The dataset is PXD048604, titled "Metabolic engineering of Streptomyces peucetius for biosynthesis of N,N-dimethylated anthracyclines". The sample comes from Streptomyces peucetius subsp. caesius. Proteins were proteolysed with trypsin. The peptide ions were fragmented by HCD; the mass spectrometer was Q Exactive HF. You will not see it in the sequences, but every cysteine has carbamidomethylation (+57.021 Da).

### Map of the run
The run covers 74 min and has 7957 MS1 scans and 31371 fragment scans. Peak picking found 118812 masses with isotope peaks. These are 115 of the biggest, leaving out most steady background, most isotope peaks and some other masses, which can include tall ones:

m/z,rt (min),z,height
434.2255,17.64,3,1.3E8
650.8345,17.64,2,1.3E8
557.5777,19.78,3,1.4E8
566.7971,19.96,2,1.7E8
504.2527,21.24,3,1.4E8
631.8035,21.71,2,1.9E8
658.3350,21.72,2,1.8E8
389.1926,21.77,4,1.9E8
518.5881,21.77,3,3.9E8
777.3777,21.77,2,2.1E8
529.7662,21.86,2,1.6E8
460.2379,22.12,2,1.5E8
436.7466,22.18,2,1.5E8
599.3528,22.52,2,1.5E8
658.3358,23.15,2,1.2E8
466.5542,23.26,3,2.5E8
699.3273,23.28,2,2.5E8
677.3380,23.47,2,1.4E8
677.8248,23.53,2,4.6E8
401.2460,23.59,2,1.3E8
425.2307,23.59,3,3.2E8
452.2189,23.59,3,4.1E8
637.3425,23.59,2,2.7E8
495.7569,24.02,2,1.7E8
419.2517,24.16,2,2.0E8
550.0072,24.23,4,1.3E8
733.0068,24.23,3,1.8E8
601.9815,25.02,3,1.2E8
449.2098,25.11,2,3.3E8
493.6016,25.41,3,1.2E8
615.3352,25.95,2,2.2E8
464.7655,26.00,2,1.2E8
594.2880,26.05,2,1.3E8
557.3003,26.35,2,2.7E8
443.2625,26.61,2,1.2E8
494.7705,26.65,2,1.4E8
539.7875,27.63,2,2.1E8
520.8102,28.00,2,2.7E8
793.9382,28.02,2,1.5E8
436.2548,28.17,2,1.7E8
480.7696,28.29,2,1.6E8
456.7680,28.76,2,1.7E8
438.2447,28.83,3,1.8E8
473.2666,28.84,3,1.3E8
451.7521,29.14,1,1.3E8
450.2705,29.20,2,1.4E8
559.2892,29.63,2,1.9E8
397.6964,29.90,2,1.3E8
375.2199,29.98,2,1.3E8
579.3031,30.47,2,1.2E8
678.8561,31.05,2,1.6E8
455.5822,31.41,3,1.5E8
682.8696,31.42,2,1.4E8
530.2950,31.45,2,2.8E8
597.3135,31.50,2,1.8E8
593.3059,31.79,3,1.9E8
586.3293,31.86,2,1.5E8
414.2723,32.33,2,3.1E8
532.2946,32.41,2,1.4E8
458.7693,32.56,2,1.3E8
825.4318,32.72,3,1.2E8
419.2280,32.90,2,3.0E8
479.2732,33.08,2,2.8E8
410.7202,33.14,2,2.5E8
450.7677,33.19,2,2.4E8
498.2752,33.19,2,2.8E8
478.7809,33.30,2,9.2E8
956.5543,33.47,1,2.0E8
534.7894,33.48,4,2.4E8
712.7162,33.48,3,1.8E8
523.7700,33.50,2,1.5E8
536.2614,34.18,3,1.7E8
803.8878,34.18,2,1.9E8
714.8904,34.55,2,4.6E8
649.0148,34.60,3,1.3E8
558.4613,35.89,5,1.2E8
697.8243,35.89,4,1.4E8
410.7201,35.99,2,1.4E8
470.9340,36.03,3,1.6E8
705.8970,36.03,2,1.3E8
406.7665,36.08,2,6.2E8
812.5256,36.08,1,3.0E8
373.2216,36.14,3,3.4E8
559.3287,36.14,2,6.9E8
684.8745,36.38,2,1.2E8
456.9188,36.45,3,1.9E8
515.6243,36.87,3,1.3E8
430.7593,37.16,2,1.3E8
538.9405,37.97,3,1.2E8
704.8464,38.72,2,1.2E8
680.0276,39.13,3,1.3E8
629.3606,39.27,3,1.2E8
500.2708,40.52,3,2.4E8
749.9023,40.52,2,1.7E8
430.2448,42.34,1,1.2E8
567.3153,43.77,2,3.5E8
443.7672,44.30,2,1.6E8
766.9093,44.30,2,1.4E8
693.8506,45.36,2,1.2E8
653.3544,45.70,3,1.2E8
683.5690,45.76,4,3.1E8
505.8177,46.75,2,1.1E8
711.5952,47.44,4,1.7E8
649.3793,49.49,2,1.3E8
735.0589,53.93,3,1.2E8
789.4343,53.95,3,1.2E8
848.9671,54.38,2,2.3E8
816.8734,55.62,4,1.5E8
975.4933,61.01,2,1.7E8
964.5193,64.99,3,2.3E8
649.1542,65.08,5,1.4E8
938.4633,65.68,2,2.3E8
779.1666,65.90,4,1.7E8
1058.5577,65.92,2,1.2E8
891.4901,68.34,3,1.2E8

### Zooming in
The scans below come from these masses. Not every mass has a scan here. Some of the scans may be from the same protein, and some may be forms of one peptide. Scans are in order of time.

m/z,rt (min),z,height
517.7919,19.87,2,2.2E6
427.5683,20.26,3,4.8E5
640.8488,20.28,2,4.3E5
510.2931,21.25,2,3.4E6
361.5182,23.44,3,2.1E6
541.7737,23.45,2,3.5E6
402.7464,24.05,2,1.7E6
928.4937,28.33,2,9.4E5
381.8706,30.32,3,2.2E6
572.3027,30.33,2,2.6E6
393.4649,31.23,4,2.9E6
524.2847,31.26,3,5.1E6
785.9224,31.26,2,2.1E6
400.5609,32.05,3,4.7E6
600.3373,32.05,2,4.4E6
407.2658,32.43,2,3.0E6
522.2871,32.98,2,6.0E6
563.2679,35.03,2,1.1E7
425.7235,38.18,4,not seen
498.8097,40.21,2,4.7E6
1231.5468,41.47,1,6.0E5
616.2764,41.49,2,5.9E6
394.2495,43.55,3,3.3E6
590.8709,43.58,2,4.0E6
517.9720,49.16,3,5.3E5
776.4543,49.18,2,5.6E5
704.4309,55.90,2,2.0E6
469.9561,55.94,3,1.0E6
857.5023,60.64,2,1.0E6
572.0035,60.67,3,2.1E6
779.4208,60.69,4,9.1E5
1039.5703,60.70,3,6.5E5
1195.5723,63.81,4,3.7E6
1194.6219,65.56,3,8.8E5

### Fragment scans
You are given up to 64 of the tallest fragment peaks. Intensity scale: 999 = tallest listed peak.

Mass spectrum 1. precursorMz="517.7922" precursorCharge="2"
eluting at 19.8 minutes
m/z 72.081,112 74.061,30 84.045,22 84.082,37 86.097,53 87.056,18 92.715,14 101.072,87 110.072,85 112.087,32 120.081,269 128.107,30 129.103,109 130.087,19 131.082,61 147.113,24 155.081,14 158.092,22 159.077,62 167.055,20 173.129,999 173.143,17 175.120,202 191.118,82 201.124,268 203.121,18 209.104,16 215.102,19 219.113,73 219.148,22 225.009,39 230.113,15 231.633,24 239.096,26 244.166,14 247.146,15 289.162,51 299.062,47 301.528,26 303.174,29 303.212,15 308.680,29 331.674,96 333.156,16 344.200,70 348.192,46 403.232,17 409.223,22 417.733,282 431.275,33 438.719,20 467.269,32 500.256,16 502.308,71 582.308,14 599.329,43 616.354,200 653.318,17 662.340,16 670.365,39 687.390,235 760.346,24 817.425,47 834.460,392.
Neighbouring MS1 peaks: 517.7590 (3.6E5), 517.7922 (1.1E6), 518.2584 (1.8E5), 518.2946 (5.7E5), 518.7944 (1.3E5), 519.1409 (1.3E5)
Peptide candidates:
* TVFANAQKR [99%]
Source protein: Ribonuclease J (rnj, A0ABY6IG02)
Explained peaks: y1 = 175.12 | y2 = 303.21 | y3 = 431.28 | y4 = 502.31 | y5 = 616.35 | y5(2+) = 308.68 | y6 = 687.39 | y6(2+) = 344.20 | y7 = 834.46 | y7(2+) = 417.73 | y8(2+) = 467.27 | b2 = 201.12 | b3 = 348.19 | y1-NH3 = 158.09 | y5-NH3 = 599.33 | y6-NH3 = 670.37 | y7-NH3 = 817.43 | y7-NH3(2+) = 409.22 | a1 = 74.06 | a2 = 173.13 | int FA-CO = 191.12 | int FA = 219.11 | int VF-CO = 219.15 | int VF = 247.15 | int FAN = 333.16 | immonium V = 72.08 | immonium Q-NH3 = 84.05 | immonium K-NH3 = 84.08 | immonium N = 87.06 | immonium Q = 101.07 | immonium R-NH3 = 112.09 | immonium F = 120.08

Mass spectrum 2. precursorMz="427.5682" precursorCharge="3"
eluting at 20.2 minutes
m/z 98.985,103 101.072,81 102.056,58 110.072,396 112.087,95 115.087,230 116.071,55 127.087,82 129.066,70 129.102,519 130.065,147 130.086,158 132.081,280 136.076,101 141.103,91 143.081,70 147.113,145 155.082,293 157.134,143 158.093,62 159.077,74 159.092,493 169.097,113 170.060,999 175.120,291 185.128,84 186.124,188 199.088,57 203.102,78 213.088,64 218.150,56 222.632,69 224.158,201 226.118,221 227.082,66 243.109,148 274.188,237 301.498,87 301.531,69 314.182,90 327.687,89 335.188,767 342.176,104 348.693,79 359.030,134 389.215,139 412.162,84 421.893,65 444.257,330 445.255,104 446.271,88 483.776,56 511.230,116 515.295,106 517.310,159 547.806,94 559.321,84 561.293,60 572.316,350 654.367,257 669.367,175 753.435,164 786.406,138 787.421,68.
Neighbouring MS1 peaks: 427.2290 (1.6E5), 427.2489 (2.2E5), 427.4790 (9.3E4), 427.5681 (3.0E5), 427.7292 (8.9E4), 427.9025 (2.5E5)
Peptide candidates:
* WGANVVHKGNAK [99%]
Source protein: Ribonuclease J (rnj, A0ABY6IG02)
Explained peaks: y1 = 147.11 | y2 = 218.15 | y4 = 389.22 | y5 = 517.31 | y6 = 654.37 | y6(2+) = 327.69 | y7 = 753.44 | y9(2+) = 483.78 | y11(2+) = 547.81 | y1-H2O = 129.10 | y1-NH3 = 130.09 | y3-H2O = 314.18 | b4-NH3 = 412.16 | b5-NH3 = 511.23 | precursor-NH3(3+) = 421.89 | int GAN = 243.11 | int GANV = 342.18 | immonium H = 110.07 | immonium W = 159.09

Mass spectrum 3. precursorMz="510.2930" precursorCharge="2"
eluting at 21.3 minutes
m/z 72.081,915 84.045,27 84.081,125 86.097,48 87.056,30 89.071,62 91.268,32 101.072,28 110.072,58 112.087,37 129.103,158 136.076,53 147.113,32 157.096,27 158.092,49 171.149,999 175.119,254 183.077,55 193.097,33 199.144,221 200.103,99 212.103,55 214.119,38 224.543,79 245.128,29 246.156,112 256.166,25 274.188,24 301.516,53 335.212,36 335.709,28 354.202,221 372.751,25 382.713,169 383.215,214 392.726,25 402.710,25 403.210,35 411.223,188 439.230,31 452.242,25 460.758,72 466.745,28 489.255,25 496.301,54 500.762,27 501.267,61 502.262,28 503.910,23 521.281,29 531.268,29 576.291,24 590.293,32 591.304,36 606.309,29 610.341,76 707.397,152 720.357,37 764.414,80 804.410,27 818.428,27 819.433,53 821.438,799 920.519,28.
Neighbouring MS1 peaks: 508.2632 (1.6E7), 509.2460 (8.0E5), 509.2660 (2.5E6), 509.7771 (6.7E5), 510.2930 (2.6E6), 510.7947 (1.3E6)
Peptide candidates:
* VVGGPNIHAR [99%]
Source protein: Ribonuclease J (rnj, A0ABY6IG02)
Explained peaks: y1 = 175.12 | y2 = 246.16 | y3 = 383.22 | y4 = 496.30 | y5 = 610.34 | y6 = 707.40 | y6(2+) = 354.20 | y7 = 764.41 | y7(2+) = 382.71 | y8 = 821.44 | y8(2+) = 411.22 | y9(2+) = 460.76 | b2 = 199.14 | b3 = 256.17 | y1-NH3 = 158.09 | y8-NH3 = 804.41 | y8-NH3(2+) = 402.71 | y9-NH3(2+) = 452.24 | a2 = 171.15 | int VG-CO = 129.10 | int VG = 157.10 | int PN = 212.10 | int VGG = 214.12 | immonium V = 72.08 | immonium L/I = 86.10 | immonium N = 87.06 | immonium H = 110.07 | immonium R-NH3 = 112.09

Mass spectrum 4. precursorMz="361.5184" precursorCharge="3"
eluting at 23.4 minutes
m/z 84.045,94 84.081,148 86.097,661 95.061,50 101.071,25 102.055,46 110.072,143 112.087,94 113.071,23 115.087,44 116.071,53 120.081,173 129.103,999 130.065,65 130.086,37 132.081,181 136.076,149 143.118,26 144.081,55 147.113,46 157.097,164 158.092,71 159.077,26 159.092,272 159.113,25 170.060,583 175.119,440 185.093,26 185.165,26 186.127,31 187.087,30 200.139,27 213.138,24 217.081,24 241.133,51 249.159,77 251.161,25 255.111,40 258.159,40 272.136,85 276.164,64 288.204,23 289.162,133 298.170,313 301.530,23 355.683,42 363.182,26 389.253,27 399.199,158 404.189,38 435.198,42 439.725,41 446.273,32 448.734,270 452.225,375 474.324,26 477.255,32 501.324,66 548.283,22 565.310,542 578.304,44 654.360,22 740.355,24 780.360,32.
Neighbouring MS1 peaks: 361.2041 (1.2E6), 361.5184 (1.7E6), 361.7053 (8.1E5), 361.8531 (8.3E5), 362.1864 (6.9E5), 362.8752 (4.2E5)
Peptide candidates:
* WVSDTYRR [99%]
Source protein: Ribonuclease J (rnj, A0ABY6IG02)
Explained peaks: y1 = 175.12 | y4(2+) = 298.17 | y5(2+) = 355.68 | y6(2+) = 399.20 | y7(2+) = 448.73 | y1-NH3 = 158.09 | y3-NH3 = 477.26 | y4-NH3 = 578.30 | y4-H2O(2+) = 289.16 | y6-NH3 = 780.36 | y7-H2O(2+) = 439.73 | a2 = 258.16 | immonium R-NH3 = 112.09 | immonium Y = 136.08 | immonium W = 159.09

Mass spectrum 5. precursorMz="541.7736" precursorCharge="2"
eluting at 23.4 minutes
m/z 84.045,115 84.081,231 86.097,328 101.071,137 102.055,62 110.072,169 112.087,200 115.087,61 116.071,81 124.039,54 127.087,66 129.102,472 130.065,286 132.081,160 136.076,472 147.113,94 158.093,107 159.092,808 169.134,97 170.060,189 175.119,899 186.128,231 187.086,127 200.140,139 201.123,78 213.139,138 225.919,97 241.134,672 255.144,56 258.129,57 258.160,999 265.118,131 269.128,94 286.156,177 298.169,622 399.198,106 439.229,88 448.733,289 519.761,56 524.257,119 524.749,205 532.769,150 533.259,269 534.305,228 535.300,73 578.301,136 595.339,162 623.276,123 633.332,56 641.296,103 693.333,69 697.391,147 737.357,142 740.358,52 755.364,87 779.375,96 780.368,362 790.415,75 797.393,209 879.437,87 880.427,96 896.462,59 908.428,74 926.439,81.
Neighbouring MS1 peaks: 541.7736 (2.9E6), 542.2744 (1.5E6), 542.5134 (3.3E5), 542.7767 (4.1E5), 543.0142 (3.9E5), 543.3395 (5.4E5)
Same neutral mass as scan 4, at another charge and at about the same time. Shared peaks include that scan's y1, y4(2+), y6(2+) and y7(2+).
Peptide candidates:
* WVSDTYRR [90%]
Source protein: Ribonuclease J (rnj, A0ABY6IG02)
Explained peaks: y1 = 175.12 | y4 = 595.34 | y4(2+) = 298.17 | y6 = 797.39 | y6(2+) = 399.20 | y7 = 896.46 | y7(2+) = 448.73 | b2 = 286.16 | b7 = 908.43 | y1-NH3 = 158.09 | y4-NH3 = 578.30 | y5-NH3 = 693.33 | y6-H2O = 779.38 | y6-NH3 = 780.37 | y7-NH3 = 879.44 | a2 = 258.16 | a7 = 880.43 | precursor-H2O(2+) = 532.77 | precursor-NH3(2+) = 533.26 | int TY = 265.12 | immonium R-NH3 = 112.09 | immonium Y = 136.08 | immonium W = 159.09

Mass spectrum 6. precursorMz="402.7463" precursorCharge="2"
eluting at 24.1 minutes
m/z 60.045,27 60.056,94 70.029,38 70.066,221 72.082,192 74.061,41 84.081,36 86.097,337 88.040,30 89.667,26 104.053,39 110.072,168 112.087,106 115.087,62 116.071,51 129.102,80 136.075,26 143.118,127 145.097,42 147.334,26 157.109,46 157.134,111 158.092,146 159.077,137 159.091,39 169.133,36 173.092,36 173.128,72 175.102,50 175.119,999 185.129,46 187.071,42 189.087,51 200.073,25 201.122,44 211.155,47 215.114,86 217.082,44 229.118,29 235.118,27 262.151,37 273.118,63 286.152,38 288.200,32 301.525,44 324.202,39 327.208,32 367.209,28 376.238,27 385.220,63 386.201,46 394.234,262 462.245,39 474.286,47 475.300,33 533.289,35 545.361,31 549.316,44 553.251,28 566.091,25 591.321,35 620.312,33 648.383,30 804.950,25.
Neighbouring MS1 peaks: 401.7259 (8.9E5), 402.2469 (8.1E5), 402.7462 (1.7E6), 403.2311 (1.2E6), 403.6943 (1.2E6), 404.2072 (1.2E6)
Peptide candidates:
* RVAFVGR [99%]
Source protein: Ribonuclease J (rnj, A0ABY6IG02)
Explained peaks: y1 = 175.12 | y5 = 549.32 | y6 = 648.38 | b4 = 474.29 | y1-H2O = 157.11 | y1-NH3 = 158.09 | y2-NH3 = 215.11 | precursor-NH3(2+) = 394.23 | immonium V = 72.08 | immonium R-NH3 = 112.09

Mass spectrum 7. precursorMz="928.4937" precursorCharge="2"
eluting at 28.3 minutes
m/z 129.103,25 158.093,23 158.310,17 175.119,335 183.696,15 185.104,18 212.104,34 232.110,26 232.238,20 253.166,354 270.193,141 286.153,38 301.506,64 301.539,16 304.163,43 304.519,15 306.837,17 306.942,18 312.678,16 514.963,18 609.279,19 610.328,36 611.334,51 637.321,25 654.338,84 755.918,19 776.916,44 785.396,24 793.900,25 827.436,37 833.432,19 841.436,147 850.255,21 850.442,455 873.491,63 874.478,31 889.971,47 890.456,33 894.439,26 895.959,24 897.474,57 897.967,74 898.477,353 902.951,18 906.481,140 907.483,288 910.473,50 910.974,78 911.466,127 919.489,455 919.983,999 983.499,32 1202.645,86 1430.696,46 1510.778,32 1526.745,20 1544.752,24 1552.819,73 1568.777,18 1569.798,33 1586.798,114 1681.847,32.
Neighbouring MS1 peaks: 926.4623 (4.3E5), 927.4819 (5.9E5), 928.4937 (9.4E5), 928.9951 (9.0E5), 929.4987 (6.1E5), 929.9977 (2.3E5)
Peptide candidates:
* IRPYTLEVTEGHRER [90%]
Source protein: Ribonuclease J (rnj, A0ABY6IG02)
Explained peaks: y1 = 175.12 | y2 = 304.16 | y5 = 654.34 | y8 = 983.50 | y13 = 1586.80 | y13(2+) = 793.90 | b2 = 270.19 | b7 = 873.49 | b10 = 1202.65 | b13 = 1552.82 | b13(2+) = 776.92 | b14 = 1681.85 | b14(2+) = 841.44 | y1-NH3 = 158.09 | y2-H2O = 286.15 | y5-NH3 = 637.32 | y13-H2O = 1568.78 | y13-NH3(2+) = 785.40 | b2-NH3 = 253.17 | precursor-H2O(2+) = 919.49 | precursor-NH3(2+) = 919.98

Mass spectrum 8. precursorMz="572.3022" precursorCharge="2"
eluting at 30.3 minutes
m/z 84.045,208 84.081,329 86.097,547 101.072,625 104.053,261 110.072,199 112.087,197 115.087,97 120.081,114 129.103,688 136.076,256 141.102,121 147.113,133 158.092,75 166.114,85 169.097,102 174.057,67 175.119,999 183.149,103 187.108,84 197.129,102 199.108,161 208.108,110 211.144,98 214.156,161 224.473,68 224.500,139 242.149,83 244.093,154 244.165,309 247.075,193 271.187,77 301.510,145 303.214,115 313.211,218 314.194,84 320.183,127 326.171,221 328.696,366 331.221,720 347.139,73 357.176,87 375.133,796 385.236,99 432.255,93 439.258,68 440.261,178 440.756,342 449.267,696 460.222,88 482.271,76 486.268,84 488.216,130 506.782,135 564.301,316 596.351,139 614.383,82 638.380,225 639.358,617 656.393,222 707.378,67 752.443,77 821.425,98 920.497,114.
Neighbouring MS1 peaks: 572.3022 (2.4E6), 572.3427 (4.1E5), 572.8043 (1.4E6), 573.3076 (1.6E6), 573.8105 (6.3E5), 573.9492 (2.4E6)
Peptide candidates:
* MDQLPLDRR [99%]
Source protein: Ribonuclease J (rnj, A0ABY6IG02)
Explained peaks: y1 = 175.12 | y2 = 331.22 | y5(2+) = 328.70 | y6(2+) = 385.24 | y7(2+) = 449.27 | y8(2+) = 506.78 | b2 = 247.08 | b3 = 375.13 | b4 = 488.22 | y1-NH3 = 158.09 | y2-H2O = 313.21 | y2-NH3 = 314.19 | y5-H2O = 638.38 | y5-NH3 = 639.36 | y5-NH3(2+) = 320.18 | y6-NH3 = 752.44 | y7-H2O(2+) = 440.26 | y7-NH3(2+) = 440.76 | a3 = 347.14 | a4 = 460.22 | int LP-CO = 183.15 | int LP = 211.14 | int QL-CO = 214.16 | int QL = 242.15 | int DQ = 244.09 | int PLD = 326.17 | int DQL = 357.18 | int LPLD = 439.26 | int PLDR = 482.27 | immonium Q-NH3 = 84.05 | immonium L/I = 86.10 | immonium Q = 101.07 | immonium M = 104.05 | immonium R-NH3 = 112.09

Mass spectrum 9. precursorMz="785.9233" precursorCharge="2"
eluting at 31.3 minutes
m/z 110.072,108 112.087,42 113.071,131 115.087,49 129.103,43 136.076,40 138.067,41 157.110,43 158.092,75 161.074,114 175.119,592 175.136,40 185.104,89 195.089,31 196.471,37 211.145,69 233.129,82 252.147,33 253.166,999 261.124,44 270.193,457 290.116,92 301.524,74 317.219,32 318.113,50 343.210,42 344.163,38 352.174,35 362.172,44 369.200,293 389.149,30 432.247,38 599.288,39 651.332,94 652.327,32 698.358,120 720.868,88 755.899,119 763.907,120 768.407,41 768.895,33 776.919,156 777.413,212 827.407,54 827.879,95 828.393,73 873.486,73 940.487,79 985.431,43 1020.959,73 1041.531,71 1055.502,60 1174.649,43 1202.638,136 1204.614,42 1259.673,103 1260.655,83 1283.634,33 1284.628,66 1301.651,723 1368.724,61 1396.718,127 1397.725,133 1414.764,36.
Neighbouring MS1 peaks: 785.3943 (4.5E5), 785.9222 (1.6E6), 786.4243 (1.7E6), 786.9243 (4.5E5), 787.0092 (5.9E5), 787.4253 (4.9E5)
Relative to scan 7, this peptide measures about 285.14 Da lighter. The peaks in common include that scan's b2, b7, b10 and y1. Shifted by that mass, divided by the ion's charge: that scan's b14 to 1396.72 (b12 here), y5 to 369.20 (y3 here), y8 to 698.36 (y6 here), y13 to 1301.65 (y11 here), y13(2+) to 651.33 (y11(2+) here).
Peptide candidates:
* IRPYTLEVTEGHR [99%]
Source protein: Ribonuclease J (rnj, A0ABY6IG02)
Explained peaks: y1 = 175.12 | y3 = 369.20 | y5 = 599.29 | y6 = 698.36 | y7 = 827.41 | y8 = 940.49 | y9 = 1041.53 | y10 = 1204.61 | y11 = 1301.65 | y11(2+) = 651.33 | b2 = 270.19 | b7 = 873.49 | b10 = 1202.64 | b11 = 1259.67 | b12 = 1396.72 | y1-H2O = 157.11 | y1-NH3 = 158.09 | y3-NH3 = 352.17 | y11-H2O = 1283.63 | y11-NH3 = 1284.63 | y12-NH3(2+) = 720.87 | b2-NH3 = 253.17 | a10 = 1174.65 | a12 = 1368.72 | precursor-H2O(2+) = 776.92 | precursor-NH3(2+) = 777.41 | int GH = 195.09 | int PY-CO = 233.13 | int PY = 261.12 | int PYT-H2O = 344.16 | int PYT = 362.17 | immonium H = 110.07 | immonium R-NH3 = 112.09 | immonium Y = 136.08 | b12 M+1 = 1397.73

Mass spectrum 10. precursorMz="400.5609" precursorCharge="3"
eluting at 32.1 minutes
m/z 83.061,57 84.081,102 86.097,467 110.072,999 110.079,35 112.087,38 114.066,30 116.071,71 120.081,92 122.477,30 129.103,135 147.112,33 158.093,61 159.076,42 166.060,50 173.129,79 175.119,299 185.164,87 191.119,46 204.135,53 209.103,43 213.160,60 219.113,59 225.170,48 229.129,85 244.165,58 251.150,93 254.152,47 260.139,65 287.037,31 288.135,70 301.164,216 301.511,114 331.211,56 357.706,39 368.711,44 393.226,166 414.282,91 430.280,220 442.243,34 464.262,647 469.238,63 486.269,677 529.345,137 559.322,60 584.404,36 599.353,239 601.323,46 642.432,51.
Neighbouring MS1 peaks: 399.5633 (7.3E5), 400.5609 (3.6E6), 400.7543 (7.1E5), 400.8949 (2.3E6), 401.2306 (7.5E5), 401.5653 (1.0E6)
Peptide candidates:
* RLTDLHAFAR [99%]
Source protein: Ribonuclease J (rnj, A0ABY6IG02)
Explained peaks: y1 = 175.12 | y3 = 393.23 | y4 = 464.26 | y5 = 601.32 | y5(2+) = 301.16 | y6(2+) = 357.71 | b4 = 486.27 | b5 = 599.35 | b6(2+) = 368.71 | y1-NH3 = 158.09 | y2-NH3 = 229.13 | b4-NH3 = 469.24 | int AF-CO = 191.12 | int HA = 209.10 | int AF = 219.11 | int LH = 251.15 | immonium L/I = 86.10 | immonium H = 110.07 | immonium R-NH3 = 112.09 | immonium F = 120.08

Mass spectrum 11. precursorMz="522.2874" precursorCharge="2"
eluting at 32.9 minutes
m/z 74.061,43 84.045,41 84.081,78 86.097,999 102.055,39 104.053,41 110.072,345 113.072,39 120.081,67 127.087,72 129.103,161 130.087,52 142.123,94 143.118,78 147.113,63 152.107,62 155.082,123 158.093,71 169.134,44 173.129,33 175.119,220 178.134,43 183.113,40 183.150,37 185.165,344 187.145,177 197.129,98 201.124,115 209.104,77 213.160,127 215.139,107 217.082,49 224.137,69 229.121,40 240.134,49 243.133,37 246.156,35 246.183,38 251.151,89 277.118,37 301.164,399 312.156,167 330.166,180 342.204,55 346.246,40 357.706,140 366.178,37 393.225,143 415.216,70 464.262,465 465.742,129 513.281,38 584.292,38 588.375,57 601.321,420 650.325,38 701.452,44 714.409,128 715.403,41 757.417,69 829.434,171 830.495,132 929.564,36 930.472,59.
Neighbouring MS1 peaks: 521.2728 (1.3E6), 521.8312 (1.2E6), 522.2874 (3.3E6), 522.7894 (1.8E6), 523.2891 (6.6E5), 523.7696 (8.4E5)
Compared with scan 10, this peptide measures about 156.10 Da lighter. The peaks in common include that scan's y1, y3, y4, y5, y5(2+) and y6(2+). Moved by the same mass: that scan's b4 to 330.17 (b3 here).
Peptide candidates:
* LTDLHAFAR [99%]
Source protein: Ribonuclease J (rnj, A0ABY6IG02)
Explained peaks: y1 = 175.12 | y2 = 246.16 | y3 = 393.23 | y4 = 464.26 | y5 = 601.32 | y5(2+) = 301.16 | y6 = 714.41 | y6(2+) = 357.71 | y7 = 829.43 | y7(2+) = 415.22 | y8 = 930.47 | y8(2+) = 465.74 | b2 = 215.14 | b3 = 330.17 | y1-NH3 = 158.09 | y5-NH3 = 584.29 | b2-H2O = 197.13 | b3-H2O = 312.16 | a2 = 187.15 | precursor-H2O(2+) = 513.28 | int HA = 209.10 | int TD = 217.08 | int LH = 251.15 | int DLH = 366.18 | immonium T = 74.06 | immonium L/I = 86.10 | immonium H = 110.07 | immonium F = 120.08

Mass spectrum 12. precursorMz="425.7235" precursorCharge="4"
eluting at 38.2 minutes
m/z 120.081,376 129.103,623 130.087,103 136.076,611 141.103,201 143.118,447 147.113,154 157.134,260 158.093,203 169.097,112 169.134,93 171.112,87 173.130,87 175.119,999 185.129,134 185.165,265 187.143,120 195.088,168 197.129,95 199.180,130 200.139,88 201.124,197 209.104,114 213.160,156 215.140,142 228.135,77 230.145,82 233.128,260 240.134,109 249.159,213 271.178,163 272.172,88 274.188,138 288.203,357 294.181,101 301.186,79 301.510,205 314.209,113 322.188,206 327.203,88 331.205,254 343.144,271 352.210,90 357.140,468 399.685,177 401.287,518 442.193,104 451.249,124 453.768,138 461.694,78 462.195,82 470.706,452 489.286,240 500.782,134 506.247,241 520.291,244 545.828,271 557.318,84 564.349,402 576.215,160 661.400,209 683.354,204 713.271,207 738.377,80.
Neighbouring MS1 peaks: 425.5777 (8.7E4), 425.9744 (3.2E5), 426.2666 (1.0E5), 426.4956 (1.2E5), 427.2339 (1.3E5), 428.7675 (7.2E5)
Peptide candidates:
* HGHEDHIGGVPYLLR [99%]
Source protein: a variant or close relative of Ribonuclease J (rnj, A0ABY6IG02)
Explained peaks: y1 = 175.12 | y2 = 288.20 | y3 = 401.29 | y4 = 564.35 | y5 = 661.40 | y5(2+) = 331.21 | b2 = 195.09 | b5 = 576.22 | b6 = 713.27 | b6(2+) = 357.14 | b8(2+) = 442.19 | b9(2+) = 470.71 | y1-NH3 = 158.09 | y2-NH3 = 271.18 | b9-H2O(2+) = 461.69 | int IGG = 228.14 | int IGGV = 327.20 | immonium Y = 136.08 | b9-H2O(2+) M+1 = 462.20

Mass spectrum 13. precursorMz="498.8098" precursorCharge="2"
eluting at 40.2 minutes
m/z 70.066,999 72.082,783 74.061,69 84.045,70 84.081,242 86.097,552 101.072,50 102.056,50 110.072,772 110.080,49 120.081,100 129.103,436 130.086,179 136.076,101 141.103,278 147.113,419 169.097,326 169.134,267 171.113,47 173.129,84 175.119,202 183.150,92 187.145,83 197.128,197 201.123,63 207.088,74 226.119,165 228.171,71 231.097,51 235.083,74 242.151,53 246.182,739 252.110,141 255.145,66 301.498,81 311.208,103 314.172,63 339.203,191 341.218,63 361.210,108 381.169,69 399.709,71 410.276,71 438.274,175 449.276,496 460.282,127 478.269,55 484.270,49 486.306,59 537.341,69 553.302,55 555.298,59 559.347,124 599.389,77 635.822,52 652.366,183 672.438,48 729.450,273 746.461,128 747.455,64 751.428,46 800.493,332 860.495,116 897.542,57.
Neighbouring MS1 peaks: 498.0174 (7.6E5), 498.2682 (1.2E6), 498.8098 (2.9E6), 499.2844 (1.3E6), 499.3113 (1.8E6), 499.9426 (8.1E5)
Peptide candidates:
* VPAGLVVDVK [99%]
Source protein: Ribonuclease J (rnj, A0ABY6IG02)
Explained peaks: y1 = 147.11 | y2 = 246.18 | y3 = 361.21 | y4 = 460.28 | y5 = 559.35 | y6 = 672.44 | y7 = 729.45 | y8 = 800.49 | y9 = 897.54 | y9(2+) = 449.28 | b2 = 197.13 | b5 = 438.27 | b6 = 537.34 | b8 = 751.43 | y1-H2O = 129.10 | y1-NH3 = 130.09 | y2-H2O = 228.17 | a2 = 169.13 | a5 = 410.28 | int PA-CO = 141.10 | int PA = 169.10 | int GL = 171.11 | int PAG = 226.12 | int AGL = 242.15 | int VVD = 314.17 | int PAGL = 339.20 | int AGLV = 341.22 | immonium P = 70.07 | immonium V = 72.08 | immonium K-NH3 = 84.08 | immonium L/I = 86.10
Another precursor seems to contribute: HNFLTLPR [z=2] - y1 = 175.12 | b2 = 252.11 | y4 = 486.31 | y5 = 599.39 | y6 = 746.46 | y7 = 860.50

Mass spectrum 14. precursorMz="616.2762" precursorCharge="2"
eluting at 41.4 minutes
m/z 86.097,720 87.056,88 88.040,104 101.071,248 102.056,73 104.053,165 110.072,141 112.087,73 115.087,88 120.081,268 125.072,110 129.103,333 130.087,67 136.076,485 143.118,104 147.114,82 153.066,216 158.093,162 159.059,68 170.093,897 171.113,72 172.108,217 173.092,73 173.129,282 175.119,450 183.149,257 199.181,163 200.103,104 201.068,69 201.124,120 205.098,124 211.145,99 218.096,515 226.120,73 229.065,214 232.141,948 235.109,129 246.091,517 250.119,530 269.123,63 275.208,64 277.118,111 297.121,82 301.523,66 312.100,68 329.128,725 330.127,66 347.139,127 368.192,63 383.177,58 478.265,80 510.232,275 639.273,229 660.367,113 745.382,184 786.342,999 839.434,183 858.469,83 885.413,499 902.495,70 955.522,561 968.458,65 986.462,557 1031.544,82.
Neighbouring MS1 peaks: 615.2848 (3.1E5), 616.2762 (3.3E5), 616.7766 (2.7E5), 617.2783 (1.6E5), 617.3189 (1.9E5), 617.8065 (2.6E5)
Peptide candidates:
* NMTVFEYDGR [99%]
Source protein: Ribonuclease J (rnj, A0ABY6IG02)
Explained peaks: y1 = 175.12 | y2 = 232.14 | y4 = 510.23 | y5 = 639.27 | y6 = 786.34 | y7 = 885.41 | y8 = 986.46 | b2 = 246.09 | b3 = 347.14 | y1-NH3 = 158.09 | y8-H2O = 968.46 | b2-NH3 = 229.07 | b3-H2O = 329.13 | a1 = 87.06 | a2 = 218.10 | int TV-CO = 173.13 | int TV = 201.12 | int FE = 277.12 | immonium D = 88.04 | immonium E = 102.06 | immonium M = 104.05 | immonium R-NH3 = 112.09 | immonium F = 120.08 | immonium Y = 136.08

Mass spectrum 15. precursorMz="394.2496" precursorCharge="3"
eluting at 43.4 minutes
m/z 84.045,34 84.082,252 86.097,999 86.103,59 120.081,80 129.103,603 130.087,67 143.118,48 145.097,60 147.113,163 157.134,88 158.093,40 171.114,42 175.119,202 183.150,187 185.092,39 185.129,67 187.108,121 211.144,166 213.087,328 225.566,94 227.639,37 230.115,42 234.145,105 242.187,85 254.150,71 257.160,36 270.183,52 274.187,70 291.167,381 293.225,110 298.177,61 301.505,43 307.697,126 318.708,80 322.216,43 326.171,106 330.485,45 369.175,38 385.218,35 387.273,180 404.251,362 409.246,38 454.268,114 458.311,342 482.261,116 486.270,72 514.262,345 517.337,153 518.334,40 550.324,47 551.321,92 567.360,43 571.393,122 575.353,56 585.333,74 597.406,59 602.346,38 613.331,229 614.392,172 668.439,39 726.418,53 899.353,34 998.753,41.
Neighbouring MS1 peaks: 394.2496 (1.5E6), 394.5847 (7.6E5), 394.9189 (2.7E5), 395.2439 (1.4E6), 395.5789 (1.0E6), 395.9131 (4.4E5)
Peptide candidates:
* LKPDIPLIGSK [99%]
Source protein: Ribonuclease J (rnj, A0ABY6IG02)
Explained peaks: y1 = 147.11 | y2 = 234.15 | y3 = 291.17 | y4 = 404.25 | y5 = 517.34 | y6 = 614.39 | y6(2+) = 307.70 | b2 = 242.19 | b4 = 454.27 | b4(2+) = 227.64 | y1-H2O = 129.10 | y1-NH3 = 130.09 | b3-NH3 = 322.22 | b5-NH3 = 550.32 | int PDI = 326.17 | immonium K-NH3 = 84.08 | immonium L/I = 86.10
Another precursor seems to contribute: IRDEVLALVR [z=3] - y1 = 175.12 | y2 = 274.19 | b3 = 385.22 | y3 = 387.27 | y4 = 458.31 | b4 = 514.26 | y5 = 571.39 | b5 = 613.33 | b6 = 726.42

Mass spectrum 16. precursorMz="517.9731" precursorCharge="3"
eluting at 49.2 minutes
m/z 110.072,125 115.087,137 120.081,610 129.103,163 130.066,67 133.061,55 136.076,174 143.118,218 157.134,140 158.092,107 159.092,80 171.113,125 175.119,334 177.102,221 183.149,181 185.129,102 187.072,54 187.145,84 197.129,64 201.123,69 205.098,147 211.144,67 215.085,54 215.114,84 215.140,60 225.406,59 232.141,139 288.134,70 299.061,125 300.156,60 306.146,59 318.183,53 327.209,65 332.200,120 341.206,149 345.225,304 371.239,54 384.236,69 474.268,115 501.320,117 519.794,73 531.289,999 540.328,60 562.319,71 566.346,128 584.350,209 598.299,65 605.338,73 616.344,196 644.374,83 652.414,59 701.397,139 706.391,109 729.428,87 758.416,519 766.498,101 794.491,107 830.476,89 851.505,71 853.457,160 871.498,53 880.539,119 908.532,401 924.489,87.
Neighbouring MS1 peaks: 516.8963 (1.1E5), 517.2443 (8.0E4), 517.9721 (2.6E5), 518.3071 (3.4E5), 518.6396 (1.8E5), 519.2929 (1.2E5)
Peptide candidates:
* GGLRVTPLGGLGEIGR [99%]
Source protein: Ribonuclease J (rnj, A0ABY6IG02)
Explained peaks: y1 = 175.12 | y2 = 232.14 | y3 = 345.23 | y4 = 474.27 | y5 = 531.29 | y6 = 644.37 | y7 = 701.40 | y8 = 758.42 | y9 = 871.50 | b4 = 384.24 | b6 = 584.35 | b7(2+) = 341.21 | b8 = 794.49 | b9 = 851.51 | b10 = 908.53 | y1-NH3 = 158.09 | y2-NH3 = 215.11 | b6-H2O = 566.35 | b7-H2O(2+) = 332.20 | a8 = 766.50 | a10 = 880.54 | int GL-CO = 143.12 | int GL = 171.11 | int PL-CO = 183.15 | int GE = 187.07 | int VT = 201.12 | int PL = 211.14 | int LGE = 300.16

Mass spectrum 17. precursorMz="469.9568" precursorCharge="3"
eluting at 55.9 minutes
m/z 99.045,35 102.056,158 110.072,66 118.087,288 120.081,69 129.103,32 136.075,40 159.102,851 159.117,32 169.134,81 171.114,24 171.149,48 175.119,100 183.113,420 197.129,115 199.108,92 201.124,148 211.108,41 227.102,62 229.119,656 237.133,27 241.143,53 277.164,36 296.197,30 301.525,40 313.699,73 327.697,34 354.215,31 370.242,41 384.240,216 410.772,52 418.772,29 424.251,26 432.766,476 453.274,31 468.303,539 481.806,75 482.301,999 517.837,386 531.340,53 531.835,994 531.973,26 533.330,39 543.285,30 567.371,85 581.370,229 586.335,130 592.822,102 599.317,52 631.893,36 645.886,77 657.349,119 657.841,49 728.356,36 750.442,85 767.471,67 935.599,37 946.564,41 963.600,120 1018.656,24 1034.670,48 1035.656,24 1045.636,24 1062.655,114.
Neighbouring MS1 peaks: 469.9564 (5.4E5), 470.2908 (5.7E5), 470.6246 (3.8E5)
Peptide candidates:
* RRPMILPVVVEV [99%]
Source protein: Ribonuclease J (rnj, A0ABY6IG02)
Explained peaks: y1 = 118.09 | b5(2+) = 327.70 | b6 = 767.47 | b6(2+) = 384.24 | b7(2+) = 432.77 | b8 = 963.60 | b8(2+) = 482.30 | b9 = 1062.66 | b9(2+) = 531.84 | b10(2+) = 581.37 | b11(2+) = 645.89 | y2-H2O = 229.12 | b6-NH3 = 750.44 | b7-NH3(2+) = 424.25 | b8-NH3 = 946.56 | b9-NH3 = 1045.64 | a8 = 935.60 | a9 = 1034.67 | int PV-CO = 169.13 | int PV = 197.13 | int PVV = 296.20 | immonium E = 102.06

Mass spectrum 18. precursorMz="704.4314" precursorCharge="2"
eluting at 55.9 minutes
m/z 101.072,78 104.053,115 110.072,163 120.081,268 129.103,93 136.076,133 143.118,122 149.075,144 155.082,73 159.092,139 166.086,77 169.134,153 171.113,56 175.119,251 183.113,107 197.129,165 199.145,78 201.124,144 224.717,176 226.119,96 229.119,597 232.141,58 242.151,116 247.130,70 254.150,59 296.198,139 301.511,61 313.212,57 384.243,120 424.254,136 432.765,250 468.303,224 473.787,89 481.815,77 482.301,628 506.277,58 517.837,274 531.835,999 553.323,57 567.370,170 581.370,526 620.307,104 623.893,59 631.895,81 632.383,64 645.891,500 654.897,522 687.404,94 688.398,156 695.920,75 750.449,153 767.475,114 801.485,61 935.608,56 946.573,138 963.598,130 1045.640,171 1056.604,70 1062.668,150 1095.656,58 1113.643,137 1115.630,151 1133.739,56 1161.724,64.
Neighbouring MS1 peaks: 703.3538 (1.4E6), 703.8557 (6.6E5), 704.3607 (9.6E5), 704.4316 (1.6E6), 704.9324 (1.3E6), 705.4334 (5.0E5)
Same neutral mass as scan 17, in a different charge state and at about the same time. Shared peaks include scan 17's b6(2+), b7(2+), b8, b8(2+), b9, b9(2+), b10(2+) and b11(2+).
Peptide candidates:
* RRPMILPVVVEV [99%]
Source protein: Ribonuclease J (rnj, A0ABY6IG02)
Explained peaks: y2 = 247.13 | y10 = 1095.66 | b2 = 313.21 | b6 = 767.48 | b6(2+) = 384.24 | b7(2+) = 432.77 | b8 = 963.60 | b8(2+) = 482.30 | b9 = 1062.67 | b9(2+) = 531.84 | b10 = 1161.72 | b10(2+) = 581.37 | b11(2+) = 645.89 | y2-H2O = 229.12 | b6-NH3 = 750.45 | b7-NH3(2+) = 424.25 | b8-NH3 = 946.57 | b8-NH3(2+) = 473.79 | b9-NH3 = 1045.64 | a10 = 1133.74 | precursor-NH3(2+) = 695.92 | int PV-CO = 169.13 | int PV = 197.13 | int VV = 199.15 | int PVV = 296.20 | immonium M = 104.05

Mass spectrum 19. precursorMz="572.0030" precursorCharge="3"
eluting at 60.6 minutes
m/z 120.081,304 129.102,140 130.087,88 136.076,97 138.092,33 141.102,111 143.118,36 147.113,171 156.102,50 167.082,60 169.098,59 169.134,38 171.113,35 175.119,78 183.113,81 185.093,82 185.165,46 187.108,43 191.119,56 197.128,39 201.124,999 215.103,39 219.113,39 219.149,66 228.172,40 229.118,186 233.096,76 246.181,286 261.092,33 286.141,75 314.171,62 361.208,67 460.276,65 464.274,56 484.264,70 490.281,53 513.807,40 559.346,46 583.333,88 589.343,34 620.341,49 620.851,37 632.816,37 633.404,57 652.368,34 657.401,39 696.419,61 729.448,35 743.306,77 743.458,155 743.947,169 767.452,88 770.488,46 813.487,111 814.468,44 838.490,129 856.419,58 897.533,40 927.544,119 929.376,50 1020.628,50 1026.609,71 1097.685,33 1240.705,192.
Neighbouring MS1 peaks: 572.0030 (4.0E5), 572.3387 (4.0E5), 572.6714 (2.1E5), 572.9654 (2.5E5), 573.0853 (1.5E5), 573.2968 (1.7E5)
Compared with scan 13, the neutral mass is about 717.38 Da heavier. Recurring here: that scan's y1, y2, y3, y4, y5, y7 and y9.
Peptide candidates:
* DLGYLRVPAGLVVDVK [99%]
Source protein: Ribonuclease J (rnj, A0ABY6IG02)
Explained peaks: y1 = 147.11 | y2 = 246.18 | y3 = 361.21 | y4 = 460.28 | y5 = 559.35 | y7 = 729.45 | y9 = 897.53 | y12(2+) = 633.40 | b2 = 229.12 | b3 = 286.14 | y1-H2O = 129.10 | y1-NH3 = 130.09 | y2-H2O = 228.17 | a2 = 201.12 | int VVD = 314.17 | int GYLR = 490.28 | immonium Y = 136.08

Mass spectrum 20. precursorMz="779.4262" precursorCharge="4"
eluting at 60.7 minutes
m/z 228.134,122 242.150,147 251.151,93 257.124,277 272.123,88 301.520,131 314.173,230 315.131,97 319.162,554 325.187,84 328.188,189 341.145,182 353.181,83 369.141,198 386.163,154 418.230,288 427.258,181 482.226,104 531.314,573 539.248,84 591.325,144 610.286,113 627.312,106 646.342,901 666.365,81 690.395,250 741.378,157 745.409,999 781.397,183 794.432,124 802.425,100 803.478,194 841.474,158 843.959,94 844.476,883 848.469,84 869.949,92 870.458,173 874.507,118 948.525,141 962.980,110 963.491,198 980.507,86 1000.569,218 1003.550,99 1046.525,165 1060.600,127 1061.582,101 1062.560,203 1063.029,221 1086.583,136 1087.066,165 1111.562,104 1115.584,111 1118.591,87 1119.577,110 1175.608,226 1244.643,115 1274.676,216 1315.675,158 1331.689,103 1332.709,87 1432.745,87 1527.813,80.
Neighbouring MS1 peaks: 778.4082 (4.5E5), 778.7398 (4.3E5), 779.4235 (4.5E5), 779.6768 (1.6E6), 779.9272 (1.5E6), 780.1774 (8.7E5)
Peptide candidates:
* ANAELGALTGVPKDHIVIAEDGVVVDLVDGK [99%]
Source protein: Ribonuclease J (rnj, A0ABY6IG02)
Explained peaks: y3 = 319.16 | y4 = 418.23 | y5 = 531.31 | y6 = 646.34 | y7 = 745.41 | y8 = 844.48 | y10 = 1000.57 | y11 = 1115.58 | y12 = 1244.64 | y13 = 1315.68 | y15 = 1527.81 | b3 = 257.12 | b4 = 386.16 | b7 = 627.31 | b16(2+) = 794.43 | b17(2+) = 843.96 | b22(2+) = 1086.58 | b4-NH3 = 369.14 | b5-NH3 = 482.23 | b6-NH3 = 539.25 | b7-NH3 = 610.29 | b11-NH3 = 980.51 | int LGA = 242.15 | int HI = 251.15 | int DGV = 272.12 | int AEL = 314.17 | int NAE = 315.13 | int VDL = 328.19 | int VVDL = 427.26 | int PKDHI = 591.33 | int PKDHIV = 690.40

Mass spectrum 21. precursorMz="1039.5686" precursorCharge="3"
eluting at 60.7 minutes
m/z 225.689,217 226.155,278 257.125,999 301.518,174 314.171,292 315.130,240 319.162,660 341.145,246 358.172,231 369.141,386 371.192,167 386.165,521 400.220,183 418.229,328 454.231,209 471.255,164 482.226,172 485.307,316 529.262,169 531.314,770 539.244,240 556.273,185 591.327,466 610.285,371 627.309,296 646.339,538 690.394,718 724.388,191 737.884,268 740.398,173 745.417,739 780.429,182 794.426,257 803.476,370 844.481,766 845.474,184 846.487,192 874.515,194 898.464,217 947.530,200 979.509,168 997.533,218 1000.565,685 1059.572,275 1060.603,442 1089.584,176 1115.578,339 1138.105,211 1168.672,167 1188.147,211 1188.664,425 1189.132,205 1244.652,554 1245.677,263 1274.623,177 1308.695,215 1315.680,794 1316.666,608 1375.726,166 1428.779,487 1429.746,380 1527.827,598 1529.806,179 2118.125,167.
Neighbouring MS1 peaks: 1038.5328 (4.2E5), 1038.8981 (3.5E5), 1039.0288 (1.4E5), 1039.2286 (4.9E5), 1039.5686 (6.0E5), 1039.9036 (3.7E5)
Peptide candidates:
* ANAELGALTGVPKDHIVIAEDGVVVDLVDGK picked at isotope +2 [99%]
Source protein: Ribonuclease J (rnj, A0ABY6IG02)
Explained peaks: y3 = 319.16 | y4 = 418.23 | y5 = 531.31 | y6 = 646.34 | y7 = 745.42 | y8 = 844.48 | y10 = 1000.57 | y11 = 1115.58 | y12 = 1244.65 | y13 = 1315.68 | y14 = 1428.78 | y15 = 1527.83 | y20 = 2118.13 | y20(2+) = 1059.57 | y23(2+) = 1188.15 | y26(2+) = 1308.70 | b3 = 257.13 | b4 = 386.17 | b6 = 556.27 | b7 = 627.31 | b8 = 740.40 | b10 = 898.46 | b11 = 997.53 | b15(2+) = 737.88 | b16(2+) = 794.43 | y4-H2O = 400.22 | b4-NH3 = 369.14 | b5-NH3 = 482.23 | b6-NH3 = 539.24 | b7-NH3 = 610.29 | b11-H2O = 979.51 | a4 = 358.17 | int PK = 226.16 | int AEL = 314.17 | int NAE = 315.13 | int AELG = 371.19 | int PKDHI = 591.33 | int PKDHIV = 690.39

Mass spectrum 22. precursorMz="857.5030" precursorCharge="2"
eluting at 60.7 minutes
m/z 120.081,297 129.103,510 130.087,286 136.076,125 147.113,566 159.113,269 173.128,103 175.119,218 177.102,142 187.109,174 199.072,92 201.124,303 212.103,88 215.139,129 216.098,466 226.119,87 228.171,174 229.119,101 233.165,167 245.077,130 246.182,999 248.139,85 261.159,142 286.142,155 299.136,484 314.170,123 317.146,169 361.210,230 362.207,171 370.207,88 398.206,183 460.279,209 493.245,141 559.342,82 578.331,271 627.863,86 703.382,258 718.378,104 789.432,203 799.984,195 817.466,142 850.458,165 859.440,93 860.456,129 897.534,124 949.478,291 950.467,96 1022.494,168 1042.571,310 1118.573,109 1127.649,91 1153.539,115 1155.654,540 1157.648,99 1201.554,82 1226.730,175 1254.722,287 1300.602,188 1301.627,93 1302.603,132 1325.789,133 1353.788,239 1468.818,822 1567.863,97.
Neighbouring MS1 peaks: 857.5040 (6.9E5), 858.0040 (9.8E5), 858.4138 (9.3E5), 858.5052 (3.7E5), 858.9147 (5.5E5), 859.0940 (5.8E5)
The same neutral mass as scan 19, at another charge and at about the same time. Shared peaks include scan 19's b2, b3, y1, y2, y3, y4, y5 and y9.
Peptide candidates:
* DLGYLRVPAGLVVDVK [99%]
Source protein: Ribonuclease J (rnj, A0ABY6IG02)
Explained peaks: y1 = 147.11 | y2 = 246.18 | y3 = 361.21 | y4 = 460.28 | y5 = 559.34 | y9 = 897.53 | y15(2+) = 799.98 | b2 = 229.12 | b3 = 286.14 | b6 = 718.38 | b7 = 817.47 | b10 = 1042.57 | b11 = 1155.65 | b11(2+) = 578.33 | b12 = 1254.72 | b12(2+) = 627.86 | b13 = 1353.79 | b14 = 1468.82 | b15 = 1567.86 | y1-H2O = 129.10 | y1-NH3 = 130.09 | y2-H2O = 228.17 | a2 = 201.12 | a12 = 1226.73 | a13 = 1325.79 | int PAG = 226.12 | int VVD = 314.17 | immonium Y = 136.08

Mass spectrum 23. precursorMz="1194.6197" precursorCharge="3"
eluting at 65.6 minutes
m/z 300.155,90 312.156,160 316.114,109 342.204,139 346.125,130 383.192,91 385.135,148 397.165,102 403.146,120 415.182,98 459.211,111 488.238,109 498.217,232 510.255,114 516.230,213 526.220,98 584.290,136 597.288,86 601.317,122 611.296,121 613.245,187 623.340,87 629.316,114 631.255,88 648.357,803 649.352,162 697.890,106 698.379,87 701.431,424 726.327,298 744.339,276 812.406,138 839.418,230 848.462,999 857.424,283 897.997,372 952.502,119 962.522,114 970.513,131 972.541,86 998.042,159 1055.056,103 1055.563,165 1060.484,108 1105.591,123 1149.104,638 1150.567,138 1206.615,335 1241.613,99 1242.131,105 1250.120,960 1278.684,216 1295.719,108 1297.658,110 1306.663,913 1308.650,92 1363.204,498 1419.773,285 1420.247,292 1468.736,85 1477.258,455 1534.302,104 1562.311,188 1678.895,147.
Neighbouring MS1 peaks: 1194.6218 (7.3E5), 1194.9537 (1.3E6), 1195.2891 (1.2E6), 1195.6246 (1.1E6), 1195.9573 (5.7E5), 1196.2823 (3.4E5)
Peptide candidates:
* LSEEGIDLLLSDSTNAEVPGFVPPERDISNVLR [99%]
Source protein: Ribonuclease J (rnj, A0ABY6IG02)
Explained peaks: y6 = 701.43 | y8 = 972.54 | y11 = 1295.72 | y11(2+) = 648.36 | y12(2+) = 697.89 | y15(2+) = 848.46 | y16(2+) = 898.00 | y17(2+) = 962.52 | y18(2+) = 998.04 | y19(2+) = 1055.06 | y20(2+) = 1105.59 | y21(2+) = 1149.10 | y22(2+) = 1206.62 | y23(2+) = 1250.12 | y24(2+) = 1306.66 | y25(2+) = 1363.20 | y26(2+) = 1419.77 | y27(2+) = 1477.26 | y29(2+) = 1562.31 | b4 = 459.21 | b5 = 516.23 | b6 = 629.32 | b7 = 744.34 | b8 = 857.42 | b9 = 970.51 | y11-NH3 = 1278.68 | y15-NH3 = 1678.90 | y23-NH3(2+) = 1241.61 | y24-H2O(2+) = 1297.66 | y27-NH3(2+) = 1468.74 | b3-H2O = 312.16 | b5-H2O = 498.22 | b6-H2O = 611.30 | b7-H2O = 726.33 | b8-H2O = 839.42 | b9-H2O = 952.50 | a5 = 488.24 | a6 = 601.32 | int EGI = 300.16 | int EEG = 316.11 | int IDL = 342.20 | int SEE = 346.13 | int EVPG = 383.19 | int SEEG = 403.15 | int EGID = 415.18 | y19(2+) M+1 = 1055.56

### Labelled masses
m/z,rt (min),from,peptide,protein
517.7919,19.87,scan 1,TVFANAQKR,rnj
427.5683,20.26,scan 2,WGANVVHKGNAK,rnj
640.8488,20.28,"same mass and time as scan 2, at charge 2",WGANVVHKGNAK,rnj
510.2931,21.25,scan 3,VVGGPNIHAR,rnj
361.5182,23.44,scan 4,WVSDTYRR,rnj
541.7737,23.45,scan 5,WVSDTYRR,rnj
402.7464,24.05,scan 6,RVAFVGR,rnj
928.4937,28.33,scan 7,IRPYTLEVTEGHRER,rnj
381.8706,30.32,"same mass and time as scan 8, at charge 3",MDQLPLDRR,rnj
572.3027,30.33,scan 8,MDQLPLDRR,rnj
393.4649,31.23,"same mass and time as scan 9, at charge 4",IRPYTLEVTEGHR,rnj
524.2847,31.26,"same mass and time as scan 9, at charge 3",IRPYTLEVTEGHR,rnj
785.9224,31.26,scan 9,IRPYTLEVTEGHR,rnj
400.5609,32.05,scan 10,RLTDLHAFAR,rnj
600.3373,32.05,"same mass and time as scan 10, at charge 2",RLTDLHAFAR,rnj
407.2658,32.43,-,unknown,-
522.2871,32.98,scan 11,LTDLHAFAR,rnj
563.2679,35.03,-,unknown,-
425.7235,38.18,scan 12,HGHEDHIGGVPYLLR,a variant or close relative of rnj
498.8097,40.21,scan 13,VPAGLVVDVK,rnj
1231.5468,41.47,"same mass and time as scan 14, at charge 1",NMTVFEYDGR,rnj
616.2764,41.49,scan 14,NMTVFEYDGR,rnj
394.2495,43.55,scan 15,LKPDIPLIGSK,rnj
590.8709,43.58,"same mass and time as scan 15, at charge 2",LKPDIPLIGSK,rnj
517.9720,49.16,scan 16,GGLRVTPLGGLGEIGR,rnj
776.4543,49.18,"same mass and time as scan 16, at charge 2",GGLRVTPLGGLGEIGR,rnj
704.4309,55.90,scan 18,RRPMILPVVVEV,rnj
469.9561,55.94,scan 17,RRPMILPVVVEV,rnj
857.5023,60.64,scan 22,DLGYLRVPAGLVVDVK,rnj
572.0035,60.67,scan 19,DLGYLRVPAGLVVDVK,rnj
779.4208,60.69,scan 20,ANAELGALTGVPKDHIVIAEDGVVVDLVDGK,rnj
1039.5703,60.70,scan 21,ANAELGALTGVPKDHIVIAEDGVVVDLVDGK picked at isotope +2,rnj
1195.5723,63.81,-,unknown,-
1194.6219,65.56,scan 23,LSEEGIDLLLSDSTNAEVPGFVPPERDISNVLR,rnj

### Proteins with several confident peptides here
- Scans 1, 2, 3, 4, 5, 6, 7, 8, 9, 10, 11, 12, 13, 14, 15, 16, 17, 18, 19, 20, 21, 22 and 23: 19 peptides of Ribonuclease J (rnj, A0ABY6IG02) or of its close relatives.